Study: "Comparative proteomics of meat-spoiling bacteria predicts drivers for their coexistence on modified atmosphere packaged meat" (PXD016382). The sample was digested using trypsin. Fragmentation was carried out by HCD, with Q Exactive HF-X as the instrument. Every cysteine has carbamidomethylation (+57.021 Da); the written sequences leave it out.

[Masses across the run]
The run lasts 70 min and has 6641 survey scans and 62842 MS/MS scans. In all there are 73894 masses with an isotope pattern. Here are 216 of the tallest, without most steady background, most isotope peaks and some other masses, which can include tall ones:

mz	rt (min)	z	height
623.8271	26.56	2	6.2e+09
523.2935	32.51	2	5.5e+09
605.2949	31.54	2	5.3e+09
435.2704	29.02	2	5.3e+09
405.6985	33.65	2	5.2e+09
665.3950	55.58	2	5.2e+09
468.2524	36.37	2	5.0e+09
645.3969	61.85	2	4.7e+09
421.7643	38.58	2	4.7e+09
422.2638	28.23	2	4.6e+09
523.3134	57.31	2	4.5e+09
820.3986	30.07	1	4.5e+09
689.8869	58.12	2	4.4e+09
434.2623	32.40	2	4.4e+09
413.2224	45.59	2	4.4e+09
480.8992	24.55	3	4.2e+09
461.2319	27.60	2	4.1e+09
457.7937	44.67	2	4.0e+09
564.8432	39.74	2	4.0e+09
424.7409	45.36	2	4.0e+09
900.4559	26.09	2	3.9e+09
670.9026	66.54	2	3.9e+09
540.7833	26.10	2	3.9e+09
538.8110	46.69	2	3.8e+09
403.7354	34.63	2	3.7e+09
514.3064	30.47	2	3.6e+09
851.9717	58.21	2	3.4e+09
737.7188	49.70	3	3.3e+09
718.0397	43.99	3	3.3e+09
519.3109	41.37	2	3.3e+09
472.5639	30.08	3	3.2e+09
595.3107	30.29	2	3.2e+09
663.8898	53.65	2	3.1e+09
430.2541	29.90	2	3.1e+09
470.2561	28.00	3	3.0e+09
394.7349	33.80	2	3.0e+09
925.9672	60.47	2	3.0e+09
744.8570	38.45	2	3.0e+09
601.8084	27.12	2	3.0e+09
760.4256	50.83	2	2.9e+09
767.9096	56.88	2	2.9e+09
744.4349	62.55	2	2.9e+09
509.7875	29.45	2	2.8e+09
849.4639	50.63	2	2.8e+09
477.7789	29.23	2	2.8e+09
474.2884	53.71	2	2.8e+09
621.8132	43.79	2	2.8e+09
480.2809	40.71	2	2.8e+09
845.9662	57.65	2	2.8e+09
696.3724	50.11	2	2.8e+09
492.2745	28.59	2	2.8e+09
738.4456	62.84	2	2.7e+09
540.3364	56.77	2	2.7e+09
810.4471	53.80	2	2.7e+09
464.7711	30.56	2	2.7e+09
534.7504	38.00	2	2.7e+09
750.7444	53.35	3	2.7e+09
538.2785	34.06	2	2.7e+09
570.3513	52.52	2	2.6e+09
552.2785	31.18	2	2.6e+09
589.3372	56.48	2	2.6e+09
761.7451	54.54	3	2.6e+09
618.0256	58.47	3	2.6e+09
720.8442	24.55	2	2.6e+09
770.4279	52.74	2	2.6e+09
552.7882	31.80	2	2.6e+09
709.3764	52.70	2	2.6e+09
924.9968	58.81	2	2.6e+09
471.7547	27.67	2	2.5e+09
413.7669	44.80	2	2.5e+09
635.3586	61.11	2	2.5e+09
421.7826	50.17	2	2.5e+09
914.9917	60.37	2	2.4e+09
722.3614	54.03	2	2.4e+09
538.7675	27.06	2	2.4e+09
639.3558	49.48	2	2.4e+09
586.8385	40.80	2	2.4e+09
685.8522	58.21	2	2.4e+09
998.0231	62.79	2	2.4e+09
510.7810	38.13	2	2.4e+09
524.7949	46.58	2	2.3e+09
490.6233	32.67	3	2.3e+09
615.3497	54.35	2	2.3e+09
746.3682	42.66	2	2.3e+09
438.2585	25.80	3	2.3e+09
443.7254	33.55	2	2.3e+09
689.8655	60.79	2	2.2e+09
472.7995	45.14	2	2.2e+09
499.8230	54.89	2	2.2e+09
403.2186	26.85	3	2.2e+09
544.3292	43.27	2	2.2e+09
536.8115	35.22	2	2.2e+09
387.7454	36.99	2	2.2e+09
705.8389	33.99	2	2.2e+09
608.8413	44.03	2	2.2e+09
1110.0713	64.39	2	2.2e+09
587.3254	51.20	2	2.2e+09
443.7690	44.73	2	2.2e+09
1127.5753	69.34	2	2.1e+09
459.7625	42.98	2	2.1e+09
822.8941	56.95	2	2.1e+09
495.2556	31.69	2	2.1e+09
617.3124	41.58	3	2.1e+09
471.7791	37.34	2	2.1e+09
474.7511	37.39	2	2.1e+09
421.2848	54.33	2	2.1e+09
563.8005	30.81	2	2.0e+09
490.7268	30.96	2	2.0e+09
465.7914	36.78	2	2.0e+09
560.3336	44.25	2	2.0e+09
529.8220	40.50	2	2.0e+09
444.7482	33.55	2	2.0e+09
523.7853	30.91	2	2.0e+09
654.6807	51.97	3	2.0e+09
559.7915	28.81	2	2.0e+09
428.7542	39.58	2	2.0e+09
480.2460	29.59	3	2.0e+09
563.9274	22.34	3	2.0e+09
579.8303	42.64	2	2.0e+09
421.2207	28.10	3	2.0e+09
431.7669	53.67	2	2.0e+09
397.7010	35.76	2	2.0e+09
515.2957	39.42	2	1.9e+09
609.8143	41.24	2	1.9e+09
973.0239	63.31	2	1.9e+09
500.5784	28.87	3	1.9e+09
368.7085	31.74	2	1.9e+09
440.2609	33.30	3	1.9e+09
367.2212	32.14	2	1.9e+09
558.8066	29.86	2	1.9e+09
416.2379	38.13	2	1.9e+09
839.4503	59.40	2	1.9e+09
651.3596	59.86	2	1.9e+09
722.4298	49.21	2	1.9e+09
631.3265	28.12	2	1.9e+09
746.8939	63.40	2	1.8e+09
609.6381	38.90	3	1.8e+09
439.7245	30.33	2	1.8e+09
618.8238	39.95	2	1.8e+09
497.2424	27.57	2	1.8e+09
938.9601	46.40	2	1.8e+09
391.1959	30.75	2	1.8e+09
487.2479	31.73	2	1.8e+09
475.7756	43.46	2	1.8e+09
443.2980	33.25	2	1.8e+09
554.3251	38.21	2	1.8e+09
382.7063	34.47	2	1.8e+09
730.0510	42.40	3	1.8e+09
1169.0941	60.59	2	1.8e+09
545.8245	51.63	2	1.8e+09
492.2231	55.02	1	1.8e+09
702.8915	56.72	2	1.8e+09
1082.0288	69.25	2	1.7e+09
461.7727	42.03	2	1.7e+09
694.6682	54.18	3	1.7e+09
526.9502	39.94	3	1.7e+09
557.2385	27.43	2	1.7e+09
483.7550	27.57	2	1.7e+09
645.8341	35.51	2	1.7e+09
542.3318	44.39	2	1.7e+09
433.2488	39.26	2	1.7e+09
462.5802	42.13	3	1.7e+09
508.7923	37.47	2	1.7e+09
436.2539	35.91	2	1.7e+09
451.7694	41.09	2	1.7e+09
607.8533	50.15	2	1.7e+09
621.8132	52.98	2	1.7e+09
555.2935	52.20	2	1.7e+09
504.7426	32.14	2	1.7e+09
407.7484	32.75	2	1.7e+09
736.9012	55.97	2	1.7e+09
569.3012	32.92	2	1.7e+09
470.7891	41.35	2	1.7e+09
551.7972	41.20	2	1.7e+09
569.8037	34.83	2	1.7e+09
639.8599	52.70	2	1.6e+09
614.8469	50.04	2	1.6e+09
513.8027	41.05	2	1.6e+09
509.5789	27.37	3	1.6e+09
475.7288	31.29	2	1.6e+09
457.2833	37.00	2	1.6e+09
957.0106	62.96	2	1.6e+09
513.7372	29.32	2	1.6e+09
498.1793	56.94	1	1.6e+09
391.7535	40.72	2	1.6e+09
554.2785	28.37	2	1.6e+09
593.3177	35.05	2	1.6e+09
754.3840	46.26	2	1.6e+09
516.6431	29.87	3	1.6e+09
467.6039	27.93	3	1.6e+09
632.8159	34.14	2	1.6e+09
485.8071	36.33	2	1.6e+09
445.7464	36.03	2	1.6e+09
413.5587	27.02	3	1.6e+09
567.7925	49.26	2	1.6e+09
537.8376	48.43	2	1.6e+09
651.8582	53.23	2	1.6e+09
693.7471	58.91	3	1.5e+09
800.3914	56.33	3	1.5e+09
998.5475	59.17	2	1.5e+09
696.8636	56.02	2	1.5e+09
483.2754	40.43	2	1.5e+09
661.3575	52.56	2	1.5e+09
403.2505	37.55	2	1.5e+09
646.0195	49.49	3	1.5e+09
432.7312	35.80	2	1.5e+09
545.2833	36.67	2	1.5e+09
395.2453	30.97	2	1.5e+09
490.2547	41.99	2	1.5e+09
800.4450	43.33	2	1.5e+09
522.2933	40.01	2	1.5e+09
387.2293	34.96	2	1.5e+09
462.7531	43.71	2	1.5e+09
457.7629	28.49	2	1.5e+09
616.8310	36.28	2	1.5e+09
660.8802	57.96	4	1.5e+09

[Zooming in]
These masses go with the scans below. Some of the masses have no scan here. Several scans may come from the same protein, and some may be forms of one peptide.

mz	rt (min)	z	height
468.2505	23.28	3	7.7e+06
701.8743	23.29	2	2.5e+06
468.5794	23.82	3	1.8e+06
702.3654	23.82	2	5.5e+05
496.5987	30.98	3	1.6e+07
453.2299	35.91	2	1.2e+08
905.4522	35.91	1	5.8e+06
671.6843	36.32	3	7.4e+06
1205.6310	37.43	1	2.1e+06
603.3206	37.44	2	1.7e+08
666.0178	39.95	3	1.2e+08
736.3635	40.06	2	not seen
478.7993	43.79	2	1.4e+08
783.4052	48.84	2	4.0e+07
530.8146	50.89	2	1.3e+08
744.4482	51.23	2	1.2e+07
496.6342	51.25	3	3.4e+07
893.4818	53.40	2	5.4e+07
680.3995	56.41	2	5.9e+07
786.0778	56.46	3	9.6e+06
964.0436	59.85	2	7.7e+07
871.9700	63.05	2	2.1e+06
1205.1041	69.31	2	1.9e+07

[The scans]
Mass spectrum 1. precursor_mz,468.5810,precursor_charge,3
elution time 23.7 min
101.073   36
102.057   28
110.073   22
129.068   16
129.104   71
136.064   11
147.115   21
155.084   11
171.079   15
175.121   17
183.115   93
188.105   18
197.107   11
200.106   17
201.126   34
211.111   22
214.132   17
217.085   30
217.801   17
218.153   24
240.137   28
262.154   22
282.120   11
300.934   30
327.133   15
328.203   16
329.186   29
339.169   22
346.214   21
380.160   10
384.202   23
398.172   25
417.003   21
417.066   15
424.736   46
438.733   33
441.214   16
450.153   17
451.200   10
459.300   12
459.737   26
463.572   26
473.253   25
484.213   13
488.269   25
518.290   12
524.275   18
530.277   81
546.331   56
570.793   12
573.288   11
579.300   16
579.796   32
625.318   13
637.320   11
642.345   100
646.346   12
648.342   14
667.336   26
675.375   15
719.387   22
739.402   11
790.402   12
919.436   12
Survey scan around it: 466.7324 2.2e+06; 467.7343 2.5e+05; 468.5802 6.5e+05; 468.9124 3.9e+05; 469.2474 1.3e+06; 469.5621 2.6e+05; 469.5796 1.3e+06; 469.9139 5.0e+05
ID: EVQKEN[+0.9840]ESLQAK - 0.98
Source protein: Alanine--tRNA ligase (alaS, A0AAW9K365)
Ion assignments: 147.12 [y1]; 218.15 [y2]; 346.21 [y3]; 459.30 [y4]; 546.33 [y5]; 675.38 [y6]; 790.40 [y7]; 919.44 [y8]; 524.28 [y9^2]; 129.10 [y1-H2O]; 328.20 [y3-H2O]; 579.30 [y10-H2O^2]; 579.80 [y10-NH3^2]; 211.11 [b2-H2O]; 339.17 [b3-H2O]; 102.06 [a1]; 201.13 [a2]; 329.19 [a3]; 101.07 [Q immonium]

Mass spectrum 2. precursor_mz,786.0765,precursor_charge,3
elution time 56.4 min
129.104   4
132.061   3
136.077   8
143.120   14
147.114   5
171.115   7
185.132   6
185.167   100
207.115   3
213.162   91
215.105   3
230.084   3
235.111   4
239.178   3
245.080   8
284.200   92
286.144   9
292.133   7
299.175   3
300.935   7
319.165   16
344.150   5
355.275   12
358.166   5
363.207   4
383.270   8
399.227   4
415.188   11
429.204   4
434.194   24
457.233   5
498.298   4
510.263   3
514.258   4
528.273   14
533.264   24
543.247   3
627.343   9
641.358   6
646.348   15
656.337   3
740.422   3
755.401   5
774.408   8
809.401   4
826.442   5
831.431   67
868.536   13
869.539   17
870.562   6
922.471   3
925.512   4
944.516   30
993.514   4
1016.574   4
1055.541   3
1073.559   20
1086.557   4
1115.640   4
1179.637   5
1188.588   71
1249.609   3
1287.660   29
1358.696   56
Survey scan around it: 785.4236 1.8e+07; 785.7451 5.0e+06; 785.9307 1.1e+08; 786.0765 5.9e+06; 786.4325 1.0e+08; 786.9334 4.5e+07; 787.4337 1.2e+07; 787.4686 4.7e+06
ID: RIEAVTSEEAYLALFEEQTR via the M+1 peak - 0.35
Source protein: Alanine--tRNA ligase (alaS, A0AAW9K365), if the peptide is right
Ion assignments: 533.26 [y4]; 922.47 [y7]; 993.51 [y8]; 399.23 [b3]; 1086.56 [b10]; 1249.61 [b11]; 136.08 [Y immonium]

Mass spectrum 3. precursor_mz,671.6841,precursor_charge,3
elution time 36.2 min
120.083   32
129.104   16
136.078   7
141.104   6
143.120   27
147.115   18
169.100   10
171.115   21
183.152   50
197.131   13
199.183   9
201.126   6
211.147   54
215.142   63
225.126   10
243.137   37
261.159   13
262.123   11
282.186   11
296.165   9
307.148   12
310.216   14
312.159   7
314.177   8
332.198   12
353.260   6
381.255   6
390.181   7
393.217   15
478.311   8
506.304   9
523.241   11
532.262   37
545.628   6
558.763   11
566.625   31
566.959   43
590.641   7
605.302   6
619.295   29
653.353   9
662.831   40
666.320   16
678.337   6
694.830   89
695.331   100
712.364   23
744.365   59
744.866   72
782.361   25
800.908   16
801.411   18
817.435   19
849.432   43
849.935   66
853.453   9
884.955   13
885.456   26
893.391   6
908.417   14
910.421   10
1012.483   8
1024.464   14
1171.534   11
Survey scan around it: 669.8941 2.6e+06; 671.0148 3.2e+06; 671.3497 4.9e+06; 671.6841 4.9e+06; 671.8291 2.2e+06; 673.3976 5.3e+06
ID: EIAPLVGGGGGGRPDM[+15.9949]AQAGGK via the M+2 peak - 0.90
Source protein: Alanine--tRNA ligase (alaS, A0AAW9K365)
Ion assignments: 147.12 [y1]; 261.16 [y3]; 332.20 [y4]; 678.34 [y7]; 666.32 [y15^2]; 694.83 [y16^2]; 744.37 [y17^2]; 800.91 [y18^2]; 849.43 [y19^2]; 566.63 [y19^3]; 884.96 [y20^2]; 243.14 [b2]; 314.18 [b3]; 129.10 [y1-H2O]; 662.83 [y16-CH4SO^2]; 712.36 [y17-CH4SO^2]; 817.44 [y19-CH4SO^2]; 225.13 [b2-H2O]; 296.17 [b3-H2O]; 393.22 [b4-H2O]; 506.30 [b5-H2O]; 215.14 [a2]; 282.19 [internal-IAP]; 310.22 [internal-PLV]; 381.26 [internal-APLV]; 566.96 [y19^3 13C]; 695.33 [y16^2 13C]; 744.87 [y17^2 13C]; 801.41 [y18^2 13C]; 849.94 [y19^2 13C]; 885.46 [y20^2 13C]

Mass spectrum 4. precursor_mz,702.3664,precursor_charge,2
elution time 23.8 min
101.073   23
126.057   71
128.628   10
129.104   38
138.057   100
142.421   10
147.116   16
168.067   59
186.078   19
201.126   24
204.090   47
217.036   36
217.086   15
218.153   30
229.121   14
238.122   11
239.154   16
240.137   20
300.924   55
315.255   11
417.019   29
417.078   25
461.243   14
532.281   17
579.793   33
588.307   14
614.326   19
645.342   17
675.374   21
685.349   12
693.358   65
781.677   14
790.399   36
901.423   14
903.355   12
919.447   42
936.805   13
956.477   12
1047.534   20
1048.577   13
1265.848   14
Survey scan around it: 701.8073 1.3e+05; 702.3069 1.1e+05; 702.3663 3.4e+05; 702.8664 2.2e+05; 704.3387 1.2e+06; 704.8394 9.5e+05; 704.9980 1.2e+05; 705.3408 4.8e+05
Same neutral mass as scan 1, at another charge and at about the same time. Shared peaks include scan 1's y1, y2, y6, y7 and y8.
ID: EVQKEN[+0.9840]ESLQAK - 0.98
Source protein: Alanine--tRNA ligase (alaS, A0AAW9K365)
Ion assignments: 147.12 [y1]; 218.15 [y2]; 675.37 [y6]; 790.40 [y7]; 919.45 [y8]; 1047.53 [y9]; 588.31 [y10^2]; 229.12 [b2]; 614.33 [b5]; 129.10 [y1-H2O]; 579.79 [y10-NH3^2]; 201.13 [a2]; 693.36 [precursor-H2O^2]; 101.07 [Q immonium]

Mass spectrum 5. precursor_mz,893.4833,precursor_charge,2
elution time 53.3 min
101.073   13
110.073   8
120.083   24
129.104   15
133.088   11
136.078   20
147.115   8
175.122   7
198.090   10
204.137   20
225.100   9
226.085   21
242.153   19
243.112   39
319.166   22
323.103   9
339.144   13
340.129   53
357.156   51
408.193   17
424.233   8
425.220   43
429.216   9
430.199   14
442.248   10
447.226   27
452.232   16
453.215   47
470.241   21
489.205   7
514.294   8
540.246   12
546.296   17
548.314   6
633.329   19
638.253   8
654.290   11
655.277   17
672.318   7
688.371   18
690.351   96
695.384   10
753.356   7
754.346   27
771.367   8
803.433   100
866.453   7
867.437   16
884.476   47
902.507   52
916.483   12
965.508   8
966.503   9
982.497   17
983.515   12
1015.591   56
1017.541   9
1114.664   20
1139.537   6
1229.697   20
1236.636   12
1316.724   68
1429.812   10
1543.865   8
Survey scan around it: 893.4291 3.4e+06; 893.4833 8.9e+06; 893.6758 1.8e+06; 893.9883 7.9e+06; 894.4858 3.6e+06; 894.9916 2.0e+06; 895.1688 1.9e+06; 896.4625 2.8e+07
ID: QNNISDVLVLGSVQDGK - 0.99
Source protein: Alanine--tRNA ligase (alaS, A0AAW9K365)
Ion assignments: 147.12 [y1]; 204.14 [y2]; 319.17 [y3]; 447.23 [y4]; 546.30 [y5]; 633.33 [y6]; 690.35 [y7]; 803.43 [y8]; 902.51 [y9]; 1015.59 [y10]; 1114.66 [y11]; 1229.70 [y12]; 1316.72 [y13]; 1429.81 [y14]; 1543.87 [y15]; 243.11 [b2]; 357.16 [b3]; 470.24 [b4]; 771.37 [b7]; 129.10 [y1-H2O]; 429.22 [y4-H2O]; 430.20 [y4-NH3]; 225.10 [b2-H2O]; 226.09 [b2-NH3]; 339.14 [b3-H2O]; 340.13 [b3-NH3]; 452.23 [b4-H2O]; 453.22 [b4-NH3]; 540.25 [b5-NH3]; 654.29 [b6-H2O]; 655.28 [b6-NH3]; 753.36 [b7-H2O]; 754.35 [b7-NH3]; 866.45 [b8-H2O]; 867.44 [b8-NH3]; 966.50 [b9-NH3]; 101.07 [a1]; 442.25 [a4]; 884.48 [precursor-H2O^2]

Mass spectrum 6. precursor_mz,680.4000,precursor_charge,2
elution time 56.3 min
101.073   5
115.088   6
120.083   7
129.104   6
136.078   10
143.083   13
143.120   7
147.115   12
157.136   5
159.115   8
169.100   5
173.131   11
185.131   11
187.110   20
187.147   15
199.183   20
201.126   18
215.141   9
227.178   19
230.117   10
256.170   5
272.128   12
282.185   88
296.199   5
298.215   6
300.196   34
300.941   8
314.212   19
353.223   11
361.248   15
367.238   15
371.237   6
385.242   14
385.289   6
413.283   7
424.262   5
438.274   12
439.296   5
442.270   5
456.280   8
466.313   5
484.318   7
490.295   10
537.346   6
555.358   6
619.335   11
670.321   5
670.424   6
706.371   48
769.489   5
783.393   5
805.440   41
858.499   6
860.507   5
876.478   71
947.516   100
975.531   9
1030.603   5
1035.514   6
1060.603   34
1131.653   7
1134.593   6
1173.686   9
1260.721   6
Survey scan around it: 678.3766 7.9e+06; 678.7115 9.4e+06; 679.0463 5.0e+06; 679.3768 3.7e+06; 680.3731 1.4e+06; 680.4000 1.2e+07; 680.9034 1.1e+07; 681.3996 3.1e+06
ID: VSLLAAVSEETIK - 0.99
Source protein: Alanine--tRNA ligase (alaS, A0AAW9K365)
Ion assignments: 147.12 [y1]; 361.25 [y3]; 490.30 [y4]; 619.34 [y5]; 706.37 [y6]; 805.44 [y7]; 876.48 [y8]; 947.52 [y9]; 1060.60 [y10]; 1173.69 [y11]; 1260.72 [y12]; 187.11 [b2]; 300.20 [b3]; 413.28 [b4]; 484.32 [b5]; 555.36 [b6]; 129.10 [y1-H2O]; 169.10 [b2-H2O]; 282.19 [b3-H2O]; 466.31 [b5-H2O]; 537.35 [b6-H2O]; 159.12 [a2]; 385.29 [a4]; 115.09 [internal-AA-CO]; 143.08 [internal-AA]; 157.14 [internal-LA-CO]; 173.13 [internal-SL-CO]; 185.13 [internal-LA]; 187.15 [internal-TI-CO]; 199.18 [internal-LL-CO]; 201.13 [internal-SL]; 215.14 [internal-TI]; 227.18 [internal-LL]; 256.17 [internal-LAA]; 296.20 [internal-SLL-H2O]; 298.22 [internal-LLA]; 314.21 [internal-SLL]

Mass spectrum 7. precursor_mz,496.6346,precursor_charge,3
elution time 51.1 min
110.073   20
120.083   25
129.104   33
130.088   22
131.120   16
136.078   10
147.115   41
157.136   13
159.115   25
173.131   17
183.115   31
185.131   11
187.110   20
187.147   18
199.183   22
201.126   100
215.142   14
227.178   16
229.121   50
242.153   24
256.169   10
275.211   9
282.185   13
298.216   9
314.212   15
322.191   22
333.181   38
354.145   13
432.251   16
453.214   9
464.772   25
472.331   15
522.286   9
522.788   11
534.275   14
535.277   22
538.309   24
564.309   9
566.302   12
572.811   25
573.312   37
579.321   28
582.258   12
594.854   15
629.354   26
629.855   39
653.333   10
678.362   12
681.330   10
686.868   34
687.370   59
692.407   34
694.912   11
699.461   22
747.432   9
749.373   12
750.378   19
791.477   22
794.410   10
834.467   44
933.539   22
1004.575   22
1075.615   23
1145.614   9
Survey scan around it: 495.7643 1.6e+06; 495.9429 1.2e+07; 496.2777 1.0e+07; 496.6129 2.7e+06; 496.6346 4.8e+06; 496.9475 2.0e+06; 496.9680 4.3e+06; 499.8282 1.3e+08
Against scan 6, this peptide measures about 128.10 Da heavier. Recurring here: that scan's b2 and y1. Moved by the same mass: scan 6's y5 to 747.43 (y6 here), y6 to 834.47 (y7 here), y7 to 933.54 (y8 here), y8 to 1004.58 (y9 here), y9 to 1075.62 (y10 here).
ID: VSLLAAVSEETIKK - 0.99
Source protein: Alanine--tRNA ligase (alaS, A0AAW9K365)
Ion assignments: 147.12 [y1]; 275.21 [y2]; 747.43 [y6]; 834.47 [y7]; 933.54 [y8]; 1004.58 [y9]; 1075.62 [y10]; 538.31 [y10^2]; 594.85 [y11^2]; 694.91 [y13^2]; 187.11 [b2]; 129.10 [y1-H2O]; 130.09 [y1-NH3]; 282.19 [b3-H2O]; 159.12 [a2]; 242.15 [internal-AAV]; 256.17 [internal-LAA]; 298.22 [internal-LLA]; 314.21 [internal-SLL]
Likely also present: LDITDHVIFVGEK, 3+, precursor 495.94. Ions: 229.12 [b2]; 333.18 [y3]; 432.25 [y4]; 579.32 [y5]; 692.41 [y6]; 791.48 [y7]; 794.41 [b7]

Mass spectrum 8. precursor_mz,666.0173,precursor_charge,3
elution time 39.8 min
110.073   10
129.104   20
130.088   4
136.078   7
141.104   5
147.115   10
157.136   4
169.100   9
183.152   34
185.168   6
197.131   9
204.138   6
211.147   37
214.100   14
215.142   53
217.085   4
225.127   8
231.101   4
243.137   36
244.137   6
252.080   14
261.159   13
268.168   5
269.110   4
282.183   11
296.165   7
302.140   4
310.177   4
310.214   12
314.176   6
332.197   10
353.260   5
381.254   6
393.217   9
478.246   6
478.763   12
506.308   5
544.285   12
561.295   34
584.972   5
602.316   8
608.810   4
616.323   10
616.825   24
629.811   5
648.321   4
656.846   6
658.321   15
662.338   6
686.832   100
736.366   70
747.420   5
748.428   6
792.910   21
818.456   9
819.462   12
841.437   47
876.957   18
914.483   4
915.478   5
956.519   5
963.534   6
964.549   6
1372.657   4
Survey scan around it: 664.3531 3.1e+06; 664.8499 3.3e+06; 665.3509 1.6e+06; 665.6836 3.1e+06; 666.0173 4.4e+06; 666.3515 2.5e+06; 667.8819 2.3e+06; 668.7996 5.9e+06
ID: EIAPLVGGGGGGRPDMAQAGGK via the M+1 peak - 0.99
Source protein: Alanine--tRNA ligase (alaS, A0AAW9K365)
Ion assignments: 147.12 [y1]; 204.14 [y2]; 261.16 [y3]; 332.20 [y4]; 662.34 [y7]; 629.81 [y14^2]; 658.32 [y15^2]; 1372.66 [y16]; 686.83 [y16^2]; 736.37 [y17^2]; 792.91 [y18^2]; 841.44 [y19^2]; 561.30 [y19^3]; 876.96 [y20^2]; 584.97 [y20^3]; 243.14 [b2]; 314.18 [b3]; 129.10 [y1-H2O]; 130.09 [y1-NH3]; 225.13 [b2-H2O]; 296.17 [b3-H2O]; 393.22 [b4-H2O]; 506.31 [b5-H2O]; 215.14 [a2]; 141.10 [internal-AP-CO]; 169.10 [internal-AP]; 183.15 [internal-PL-CO]; 211.15 [internal-PL]; 282.18 [internal-IAP]; 310.21 [internal-PLV]; 381.25 [internal-APLV]

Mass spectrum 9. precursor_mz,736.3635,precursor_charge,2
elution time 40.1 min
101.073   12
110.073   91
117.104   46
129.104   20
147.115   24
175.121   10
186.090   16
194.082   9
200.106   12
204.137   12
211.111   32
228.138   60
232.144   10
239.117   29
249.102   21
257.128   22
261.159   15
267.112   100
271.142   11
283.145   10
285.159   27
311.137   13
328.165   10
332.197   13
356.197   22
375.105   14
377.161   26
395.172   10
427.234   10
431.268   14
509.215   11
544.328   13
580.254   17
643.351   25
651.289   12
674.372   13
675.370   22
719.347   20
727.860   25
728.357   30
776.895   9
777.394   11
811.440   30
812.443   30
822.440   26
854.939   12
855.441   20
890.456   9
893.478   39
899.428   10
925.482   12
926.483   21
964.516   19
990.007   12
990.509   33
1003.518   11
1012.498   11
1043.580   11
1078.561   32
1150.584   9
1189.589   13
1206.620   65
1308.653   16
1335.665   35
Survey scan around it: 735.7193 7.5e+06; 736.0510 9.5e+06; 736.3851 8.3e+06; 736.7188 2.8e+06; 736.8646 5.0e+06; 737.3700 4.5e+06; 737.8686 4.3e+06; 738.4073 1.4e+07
ID: VGGGGGGRPDMAQAGGK - 0.90
Source protein: Alanine--tRNA ligase (alaS, A0AAW9K365)
Ion assignments: 147.12 [y1]; 204.14 [y2]; 261.16 [y3]; 332.20 [y4]; 271.14 [b4]; 328.17 [b5]; 129.10 [a2]; 727.86 [precursor-NH3^2]; 101.07 [Q immonium]; 728.36 [precursor-NH3^2 13C]
Likely also present: VQGAAAGVMISASHNPAPDNGIK, 3+, precursor 735.72. Ions: 228.14 [b2]; 285.16 [b3]; 356.20 [b4]; 427.23 [b5]; 431.27 [y4]; 643.35 [y6]; 811.44 [y8]; 925.48 [y9]

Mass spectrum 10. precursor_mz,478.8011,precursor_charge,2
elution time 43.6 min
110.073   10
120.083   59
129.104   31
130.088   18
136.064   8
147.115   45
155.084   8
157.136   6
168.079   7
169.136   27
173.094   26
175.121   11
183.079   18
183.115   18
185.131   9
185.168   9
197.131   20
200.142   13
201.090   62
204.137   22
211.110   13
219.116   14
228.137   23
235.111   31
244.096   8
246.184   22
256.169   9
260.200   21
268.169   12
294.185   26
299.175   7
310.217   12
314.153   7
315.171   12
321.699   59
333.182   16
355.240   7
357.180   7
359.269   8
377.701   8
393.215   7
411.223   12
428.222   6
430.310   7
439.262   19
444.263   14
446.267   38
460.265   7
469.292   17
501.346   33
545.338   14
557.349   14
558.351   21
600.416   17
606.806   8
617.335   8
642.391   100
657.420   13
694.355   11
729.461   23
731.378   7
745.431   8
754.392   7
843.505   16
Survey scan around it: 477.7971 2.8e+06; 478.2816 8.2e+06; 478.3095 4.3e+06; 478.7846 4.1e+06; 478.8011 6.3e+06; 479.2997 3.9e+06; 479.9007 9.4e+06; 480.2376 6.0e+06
ID: LNEVAALVK - 0.99
Source protein: Alanine--tRNA ligase (alaS, A0AAW9K365)
Ion assignments: 147.12 [y1]; 246.18 [y2]; 359.27 [y3]; 430.31 [y4]; 501.35 [y5]; 600.42 [y6]; 729.46 [y7]; 843.51 [y8]; 228.14 [b2]; 357.18 [b3]; 129.10 [y1-H2O]; 130.09 [y1-NH3]; 211.11 [b2-NH3]; 200.14 [a2]; 256.17 [internal-AAL]; 355.24 [internal-VAAL]
Likely also present: EAIPVLEGK, 2+, precursor 478.28. Ions: 201.09 [b2]; 204.14 [y2]; 333.18 [y3]; 446.27 [y4]; 545.34 [y5]; 642.39 [y6]

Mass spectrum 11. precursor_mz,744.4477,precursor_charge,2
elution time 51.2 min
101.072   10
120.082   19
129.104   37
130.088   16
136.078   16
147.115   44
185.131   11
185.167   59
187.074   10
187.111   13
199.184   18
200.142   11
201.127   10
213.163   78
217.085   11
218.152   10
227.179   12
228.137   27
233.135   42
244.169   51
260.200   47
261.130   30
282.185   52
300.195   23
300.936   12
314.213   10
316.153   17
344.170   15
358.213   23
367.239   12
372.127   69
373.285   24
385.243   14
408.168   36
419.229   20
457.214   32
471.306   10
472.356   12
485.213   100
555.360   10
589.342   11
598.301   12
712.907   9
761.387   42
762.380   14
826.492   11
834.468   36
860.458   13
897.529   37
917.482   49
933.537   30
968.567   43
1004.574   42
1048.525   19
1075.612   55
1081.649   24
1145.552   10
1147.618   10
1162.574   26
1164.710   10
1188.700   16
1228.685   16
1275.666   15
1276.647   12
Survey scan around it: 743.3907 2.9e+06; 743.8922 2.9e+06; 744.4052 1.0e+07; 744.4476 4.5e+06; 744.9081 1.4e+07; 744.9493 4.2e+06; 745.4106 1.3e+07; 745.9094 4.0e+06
Same neutral mass as scan 7, in a different charge state and at about the same time. Shared peaks include scan 7's b2, y1, y7, y8, y9 and y10.
ID: VSLLAAVSEETIKK - 0.98
Source protein: Alanine--tRNA ligase (alaS, A0AAW9K365)
Ion assignments: 147.12 [y1]; 834.47 [y7]; 933.54 [y8]; 1004.57 [y9]; 1075.61 [y10]; 1188.70 [y11]; 187.11 [b2]; 300.20 [b3]; 555.36 [b6]; 129.10 [y1-H2O]; 130.09 [y1-NH3]; 282.19 [b3-H2O]; 314.21 [internal-SLL]; 316.15 [internal-VSE]
Likely also present: IVINMGVGDAVSNAK, 2+, precursor 744.41. Ions: 213.16 [b2]; 218.15 [y2]; 419.23 [y4]; 589.34 [y6]; 761.39 [y8]; 860.46 [y9]; 917.48 [y10]; 1048.53 [y11]; 1162.57 [y12]

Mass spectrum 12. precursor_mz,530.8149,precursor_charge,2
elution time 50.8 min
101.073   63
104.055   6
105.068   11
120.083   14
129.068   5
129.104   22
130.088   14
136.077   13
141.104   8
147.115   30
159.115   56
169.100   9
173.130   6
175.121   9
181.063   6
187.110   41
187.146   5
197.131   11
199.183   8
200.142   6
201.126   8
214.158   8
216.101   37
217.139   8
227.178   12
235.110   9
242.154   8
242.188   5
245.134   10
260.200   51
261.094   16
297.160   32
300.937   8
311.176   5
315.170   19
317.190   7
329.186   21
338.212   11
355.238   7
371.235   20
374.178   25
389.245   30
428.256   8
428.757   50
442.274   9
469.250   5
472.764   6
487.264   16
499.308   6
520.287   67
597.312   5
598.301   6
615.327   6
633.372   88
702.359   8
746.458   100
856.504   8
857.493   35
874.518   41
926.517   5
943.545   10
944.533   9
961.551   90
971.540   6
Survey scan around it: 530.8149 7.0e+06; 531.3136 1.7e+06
ID: VSQLLMELK - 0.99
Source protein: Alanine--tRNA ligase (alaS, A0AAW9K365)
Ion assignments: 147.12 [y1]; 260.20 [y2]; 389.25 [y3]; 520.29 [y4]; 633.37 [y5]; 317.19 [y5^2]; 746.46 [y6]; 874.52 [y7]; 961.55 [y8]; 187.11 [b2]; 315.17 [b3]; 428.26 [b4]; 129.10 [y1-H2O]; 130.09 [y1-NH3]; 242.19 [y2-H2O]; 371.24 [y3-H2O]; 856.50 [y7-H2O]; 857.49 [y7-NH3]; 428.76 [y7-H2O^2]; 943.55 [y8-H2O]; 944.53 [y8-NH3]; 472.76 [y8-NH3^2]; 169.10 [b2-H2O]; 297.16 [b3-H2O]; 159.12 [a2]; 199.18 [internal-LL-CO]; 214.16 [internal-QL-CO]; 216.10 [internal-SQ]; 217.14 [internal-LM-CO]; 227.18 [internal-LL]; 242.15 [internal-QL]; 245.13 [internal-LM]; 261.09 [internal-ME]; 311.18 [internal-SQL-H2O]; 329.19 [internal-SQL]; 355.24 [internal-QLL]; 374.18 [internal-LME]; 442.27 [internal-SQLL]; 487.26 [internal-LLME]; 101.07 [Q immonium]; 104.06 [M immonium]

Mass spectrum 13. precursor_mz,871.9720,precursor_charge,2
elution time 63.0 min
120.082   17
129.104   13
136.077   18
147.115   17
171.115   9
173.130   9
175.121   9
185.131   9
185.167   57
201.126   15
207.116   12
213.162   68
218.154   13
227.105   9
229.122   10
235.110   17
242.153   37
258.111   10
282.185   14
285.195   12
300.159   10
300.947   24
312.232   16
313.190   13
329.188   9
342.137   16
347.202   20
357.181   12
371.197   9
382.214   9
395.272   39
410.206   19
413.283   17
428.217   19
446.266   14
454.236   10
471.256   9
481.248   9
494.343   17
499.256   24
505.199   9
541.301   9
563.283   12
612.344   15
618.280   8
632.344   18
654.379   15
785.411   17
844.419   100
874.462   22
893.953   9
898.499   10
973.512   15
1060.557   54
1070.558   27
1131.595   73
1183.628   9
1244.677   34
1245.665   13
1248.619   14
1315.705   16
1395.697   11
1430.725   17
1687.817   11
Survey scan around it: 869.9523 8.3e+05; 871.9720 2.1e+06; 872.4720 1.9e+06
ID: AGLADALASVNQWVEAK - 0.99
Source protein: Alanine--tRNA ligase (alaS, A0AAW9K365)
Ion assignments: 147.12 [y1]; 218.15 [y2]; 347.20 [y3]; 446.27 [y4]; 632.34 [y5]; 874.46 [y7]; 973.51 [y8]; 1060.56 [y9]; 1131.60 [y10]; 1244.68 [y11]; 1315.71 [y12]; 1430.73 [y13]; 242.15 [b3]; 313.19 [b4]; 428.22 [b5]; 499.26 [b6]; 612.34 [b7]; 129.10 [y1-H2O]; 201.13 [y2-NH3]; 329.19 [y3-H2O]; 410.21 [b5-H2O]; 481.25 [b6-H2O]; 285.20 [a4]; 258.11 [internal-ADA]; 300.16 [internal-LAD]; 357.18 [internal-GLAD]; 371.20 [internal-LADA]

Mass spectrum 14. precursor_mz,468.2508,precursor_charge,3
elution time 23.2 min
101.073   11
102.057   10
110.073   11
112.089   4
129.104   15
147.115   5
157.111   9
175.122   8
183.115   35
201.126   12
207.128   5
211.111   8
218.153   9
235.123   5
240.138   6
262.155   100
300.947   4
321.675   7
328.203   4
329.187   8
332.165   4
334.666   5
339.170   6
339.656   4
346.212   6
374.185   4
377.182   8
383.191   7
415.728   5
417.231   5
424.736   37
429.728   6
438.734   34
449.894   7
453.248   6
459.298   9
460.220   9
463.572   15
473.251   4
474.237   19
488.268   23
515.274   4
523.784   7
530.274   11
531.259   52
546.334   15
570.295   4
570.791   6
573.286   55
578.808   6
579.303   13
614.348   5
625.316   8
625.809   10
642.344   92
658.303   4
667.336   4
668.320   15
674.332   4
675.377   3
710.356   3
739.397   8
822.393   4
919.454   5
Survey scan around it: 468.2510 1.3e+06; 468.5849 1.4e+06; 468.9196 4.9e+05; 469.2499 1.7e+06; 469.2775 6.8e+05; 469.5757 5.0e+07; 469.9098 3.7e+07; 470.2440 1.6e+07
Relative to scan 4, this peptide measures about 0.99 Da lighter. Recurring here: that scan's y1, y2 and y6.
ID: EVQKENESLQAK - 0.90
Source protein: Alanine--tRNA ligase (alaS, A0AAW9K365)
Ion assignments: 147.12 [y1]; 218.15 [y2]; 346.21 [y3]; 459.30 [y4]; 546.33 [y5]; 675.38 [y6]; 523.78 [y9^2]; 129.10 [y1-H2O]; 328.20 [y3-H2O]; 515.27 [y9-NH3^2]; 578.81 [y10-H2O^2]; 579.30 [y10-NH3^2]; 211.11 [b2-H2O]; 339.17 [b3-H2O]; 710.36 [b6-H2O]; 102.06 [a1]; 201.13 [a2]; 329.19 [a3]; 101.07 [Q immonium]
Likely also present: RPYAPGPHGPNSR, 3+, precursor 469.25. Ions: 175.12 [y1]; 262.16 [y2]; 417.23 [b3]; 473.25 [y4]; 488.27 [b4]; 530.27 [y5]; 642.34 [b6]; 667.34 [y6]; 739.40 [b7]

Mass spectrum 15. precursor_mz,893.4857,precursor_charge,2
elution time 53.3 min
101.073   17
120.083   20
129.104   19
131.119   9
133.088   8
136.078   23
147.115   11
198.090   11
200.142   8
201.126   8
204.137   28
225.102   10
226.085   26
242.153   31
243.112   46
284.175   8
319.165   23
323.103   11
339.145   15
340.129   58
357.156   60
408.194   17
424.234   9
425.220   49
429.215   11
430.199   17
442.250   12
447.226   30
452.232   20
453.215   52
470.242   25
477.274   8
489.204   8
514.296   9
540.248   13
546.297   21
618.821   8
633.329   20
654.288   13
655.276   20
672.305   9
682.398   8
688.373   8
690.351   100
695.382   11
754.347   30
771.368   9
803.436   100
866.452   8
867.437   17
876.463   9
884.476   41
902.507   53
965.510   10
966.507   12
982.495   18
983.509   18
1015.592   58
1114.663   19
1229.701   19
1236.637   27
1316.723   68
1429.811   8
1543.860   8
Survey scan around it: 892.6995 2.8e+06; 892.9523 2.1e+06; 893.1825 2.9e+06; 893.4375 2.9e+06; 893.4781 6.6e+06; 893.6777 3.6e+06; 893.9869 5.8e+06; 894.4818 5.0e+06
The same precursor as scan 5 and at about the same time. Shared peaks include that scan's y8, y9, y10, y11, y12, y13, y14 and y15.
ID: QNNISDVLVLGSVQDGK - 0.99
Source protein: Alanine--tRNA ligase (alaS, A0AAW9K365)
Ion assignments: 147.12 [y1]; 204.14 [y2]; 319.17 [y3]; 447.23 [y4]; 546.30 [y5]; 633.33 [y6]; 690.35 [y7]; 803.44 [y8]; 902.51 [y9]; 1015.59 [y10]; 1114.66 [y11]; 1229.70 [y12]; 1316.72 [y13]; 1429.81 [y14]; 1543.86 [y15]; 243.11 [b2]; 357.16 [b3]; 470.24 [b4]; 672.31 [b6]; 771.37 [b7]; 129.10 [y1-H2O]; 429.22 [y4-H2O]; 430.20 [y4-NH3]; 225.10 [b2-H2O]; 226.09 [b2-NH3]; 339.15 [b3-H2O]; 340.13 [b3-NH3]; 452.23 [b4-H2O]; 453.22 [b4-NH3]; 540.25 [b5-NH3]; 654.29 [b6-H2O]; 655.28 [b6-NH3]; 754.35 [b7-NH3]; 866.45 [b8-H2O]; 867.44 [b8-NH3]; 965.51 [b9-H2O]; 966.51 [b9-NH3]; 101.07 [a1]; 442.25 [a4]; 884.48 [precursor-H2O^2]; 201.13 [internal-IS]

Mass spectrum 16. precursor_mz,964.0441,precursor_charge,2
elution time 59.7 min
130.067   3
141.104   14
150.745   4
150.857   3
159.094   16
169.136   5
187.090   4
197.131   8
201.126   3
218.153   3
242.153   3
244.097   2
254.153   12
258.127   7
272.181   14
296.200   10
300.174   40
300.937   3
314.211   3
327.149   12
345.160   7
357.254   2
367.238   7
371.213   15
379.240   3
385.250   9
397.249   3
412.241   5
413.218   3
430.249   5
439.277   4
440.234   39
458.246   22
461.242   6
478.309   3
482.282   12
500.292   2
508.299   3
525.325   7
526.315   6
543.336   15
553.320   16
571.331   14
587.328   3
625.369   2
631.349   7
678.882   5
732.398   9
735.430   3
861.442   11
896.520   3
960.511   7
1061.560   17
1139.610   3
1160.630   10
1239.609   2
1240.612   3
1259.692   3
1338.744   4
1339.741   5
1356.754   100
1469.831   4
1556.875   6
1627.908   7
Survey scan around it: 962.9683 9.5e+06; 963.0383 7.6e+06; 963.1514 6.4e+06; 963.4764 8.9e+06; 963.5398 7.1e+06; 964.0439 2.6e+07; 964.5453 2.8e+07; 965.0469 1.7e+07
ID: IWASLPVVTVETGINEAK - 0.99
Source protein: Alanine--tRNA ligase (alaS, A0AAW9K365)
Ion assignments: 218.15 [y2]; 461.24 [y4]; 631.35 [y6]; 732.40 [y7]; 861.44 [y8]; 960.51 [y9]; 1061.56 [y10]; 1160.63 [y11]; 1259.69 [y12]; 1356.75 [y13]; 678.88 [y13^2]; 1469.83 [y14]; 735.43 [y14^2]; 1556.88 [y15]; 1627.91 [y16]; 300.17 [b2]; 371.21 [b3]; 458.25 [b4]; 571.33 [b5]; 201.13 [y2-NH3]; 1338.74 [y13-H2O]; 440.23 [b4-H2O]; 553.32 [b5-H2O]; 272.18 [a2]; 430.25 [a4]; 543.34 [a5]; 169.14 [internal-PV-CO]; 197.13 [internal-PV]; 244.10 [internal-NE]; 258.13 [internal-WA]; 296.20 [internal-PVV]; 327.15 [internal-WAS-H2O]; 345.16 [internal-WAS]; 397.25 [internal-SLPV]; 159.09 [W immonium]; 1339.74 [y13-H2O 13C]

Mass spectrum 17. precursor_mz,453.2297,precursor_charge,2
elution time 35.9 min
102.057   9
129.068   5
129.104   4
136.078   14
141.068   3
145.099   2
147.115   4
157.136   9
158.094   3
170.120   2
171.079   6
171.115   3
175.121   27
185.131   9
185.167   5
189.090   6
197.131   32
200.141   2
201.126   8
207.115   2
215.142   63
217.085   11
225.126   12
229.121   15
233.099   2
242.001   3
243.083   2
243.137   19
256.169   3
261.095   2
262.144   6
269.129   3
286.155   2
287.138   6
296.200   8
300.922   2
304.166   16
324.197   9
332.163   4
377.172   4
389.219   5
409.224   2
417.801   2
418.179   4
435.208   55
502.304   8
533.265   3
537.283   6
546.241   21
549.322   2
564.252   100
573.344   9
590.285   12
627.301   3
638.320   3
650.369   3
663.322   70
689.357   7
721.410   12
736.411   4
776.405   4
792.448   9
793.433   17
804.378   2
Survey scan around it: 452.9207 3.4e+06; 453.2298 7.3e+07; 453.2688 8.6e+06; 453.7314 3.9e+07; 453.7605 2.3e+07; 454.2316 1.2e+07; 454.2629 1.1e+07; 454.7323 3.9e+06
ID: ELVEMER - 0.98
Source protein: Alanine--tRNA ligase (alaS, A0AAW9K365)
Ion assignments: 175.12 [y1]; 304.17 [y2]; 435.21 [y3]; 564.25 [y4]; 663.32 [y5]; 332.16 [y5^2]; 776.41 [y6]; 243.14 [b2]; 158.09 [y1-NH3]; 286.16 [y2-H2O]; 287.14 [y2-NH3]; 418.18 [y3-NH3]; 546.24 [y4-H2O]; 225.13 [b2-H2O]; 324.20 [b3-H2O]; 102.06 [a1]; 215.14 [a2]; 201.13 [internal-VE-CO]; 229.12 [internal-VE]; 233.10 [internal-EM-CO]; 243.08 [internal-EM-H2O]; 261.10 [internal-EM]
Likely also present: IAAIQYAR, 2+, precursor 453.27. Ions: 185.13 [b2]; 256.17 [b3]; 409.22 [y3]; 537.28 [y4]; 650.37 [y5]; 721.41 [y6]; 792.45 [y7]

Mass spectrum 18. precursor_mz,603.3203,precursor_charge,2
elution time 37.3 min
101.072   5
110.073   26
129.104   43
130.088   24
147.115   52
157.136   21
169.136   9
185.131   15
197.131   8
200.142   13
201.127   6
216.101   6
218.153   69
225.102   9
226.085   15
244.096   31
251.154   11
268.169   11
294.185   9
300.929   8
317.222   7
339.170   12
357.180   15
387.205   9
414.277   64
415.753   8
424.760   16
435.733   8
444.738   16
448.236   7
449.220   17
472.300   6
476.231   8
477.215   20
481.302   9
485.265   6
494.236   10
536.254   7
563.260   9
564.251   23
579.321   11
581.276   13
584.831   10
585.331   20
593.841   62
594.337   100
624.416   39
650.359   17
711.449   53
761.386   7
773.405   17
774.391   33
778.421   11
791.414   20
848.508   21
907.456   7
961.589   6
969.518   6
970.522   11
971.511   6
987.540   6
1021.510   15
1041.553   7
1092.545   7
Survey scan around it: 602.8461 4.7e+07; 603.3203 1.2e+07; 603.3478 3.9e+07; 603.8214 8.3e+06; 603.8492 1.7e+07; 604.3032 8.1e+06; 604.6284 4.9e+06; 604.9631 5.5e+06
ID: LANEQAGEVFK - 0.99
Source protein: Alanine--tRNA ligase (alaS, A0AAW9K365)
Ion assignments: 147.12 [y1]; 294.19 [y2]; 579.32 [y5]; 650.36 [y6]; 778.42 [y7]; 907.46 [y8]; 1021.51 [y9]; 1092.55 [y10]; 185.13 [b2]; 129.10 [y1-H2O]; 130.09 [y1-NH3]; 761.39 [y7-NH3]; 157.14 [a2]; 101.07 [Q immonium]
Likely also present: QDLHSPLPVAK, 2+, precursor 602.85. Ions: 218.15 [y2]; 244.10 [b2]; 317.22 [y3]; 357.18 [b3]; 414.28 [y4]; 581.28 [b5]; 624.42 [y6]; 711.45 [y7]; 791.41 [b7]; 848.51 [y8]; 961.59 [y9]; 987.54 [b9]

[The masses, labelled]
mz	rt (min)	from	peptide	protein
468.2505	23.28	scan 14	EVQKENESLQAK	alaS
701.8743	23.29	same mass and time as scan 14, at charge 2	EVQKENESLQAK	alaS
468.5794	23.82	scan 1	EVQKEN[+0.9840]ESLQAK	alaS
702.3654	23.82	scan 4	EVQKEN[+0.9840]ESLQAK	alaS
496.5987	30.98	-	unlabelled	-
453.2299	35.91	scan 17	ELVEMER	alaS
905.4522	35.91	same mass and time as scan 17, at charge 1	ELVEMER	alaS
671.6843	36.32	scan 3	EIAPLVGGGGGGRPDM[+15.9949]AQAGGK via the M+2 peak	alaS
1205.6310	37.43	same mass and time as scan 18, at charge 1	LANEQAGEVFK	alaS
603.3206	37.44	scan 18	LANEQAGEVFK	alaS
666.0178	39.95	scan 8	EIAPLVGGGGGGRPDMAQAGGK via the M+1 peak	alaS
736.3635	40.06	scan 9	VGGGGGGRPDMAQAGGK	alaS
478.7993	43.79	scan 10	LNEVAALVK	alaS
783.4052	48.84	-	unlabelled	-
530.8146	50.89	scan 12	VSQLLMELK	alaS
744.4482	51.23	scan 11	VSLLAAVSEETIKK	alaS
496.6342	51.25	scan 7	VSLLAAVSEETIKK	alaS
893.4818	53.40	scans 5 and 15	QNNISDVLVLGSVQDGK	alaS
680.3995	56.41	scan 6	VSLLAAVSEETIK	alaS
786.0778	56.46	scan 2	RIEAVTSEEAYLALFEEQTR via the M+1 peak (only a guess)	alaS, if the peptide is right
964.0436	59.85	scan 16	IWASLPVVTVETGINEAK	alaS
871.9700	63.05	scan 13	AGLADALASVNQWVEAK	alaS
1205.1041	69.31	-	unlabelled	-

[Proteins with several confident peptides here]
- Scans 1, 3, 4, 5, 6, 7, 8, 9, 10, 11, 12, 13, 14, 15, 16, 17 and 18: 12 peptides of Alanine--tRNA ligase (alaS, A0AAW9K365). These scans cover residues 612-618, 624-641, 718-726, 737-768, 800-830, 840-861 and 864-880 of its 881 residues. Scan 2 may belong here too.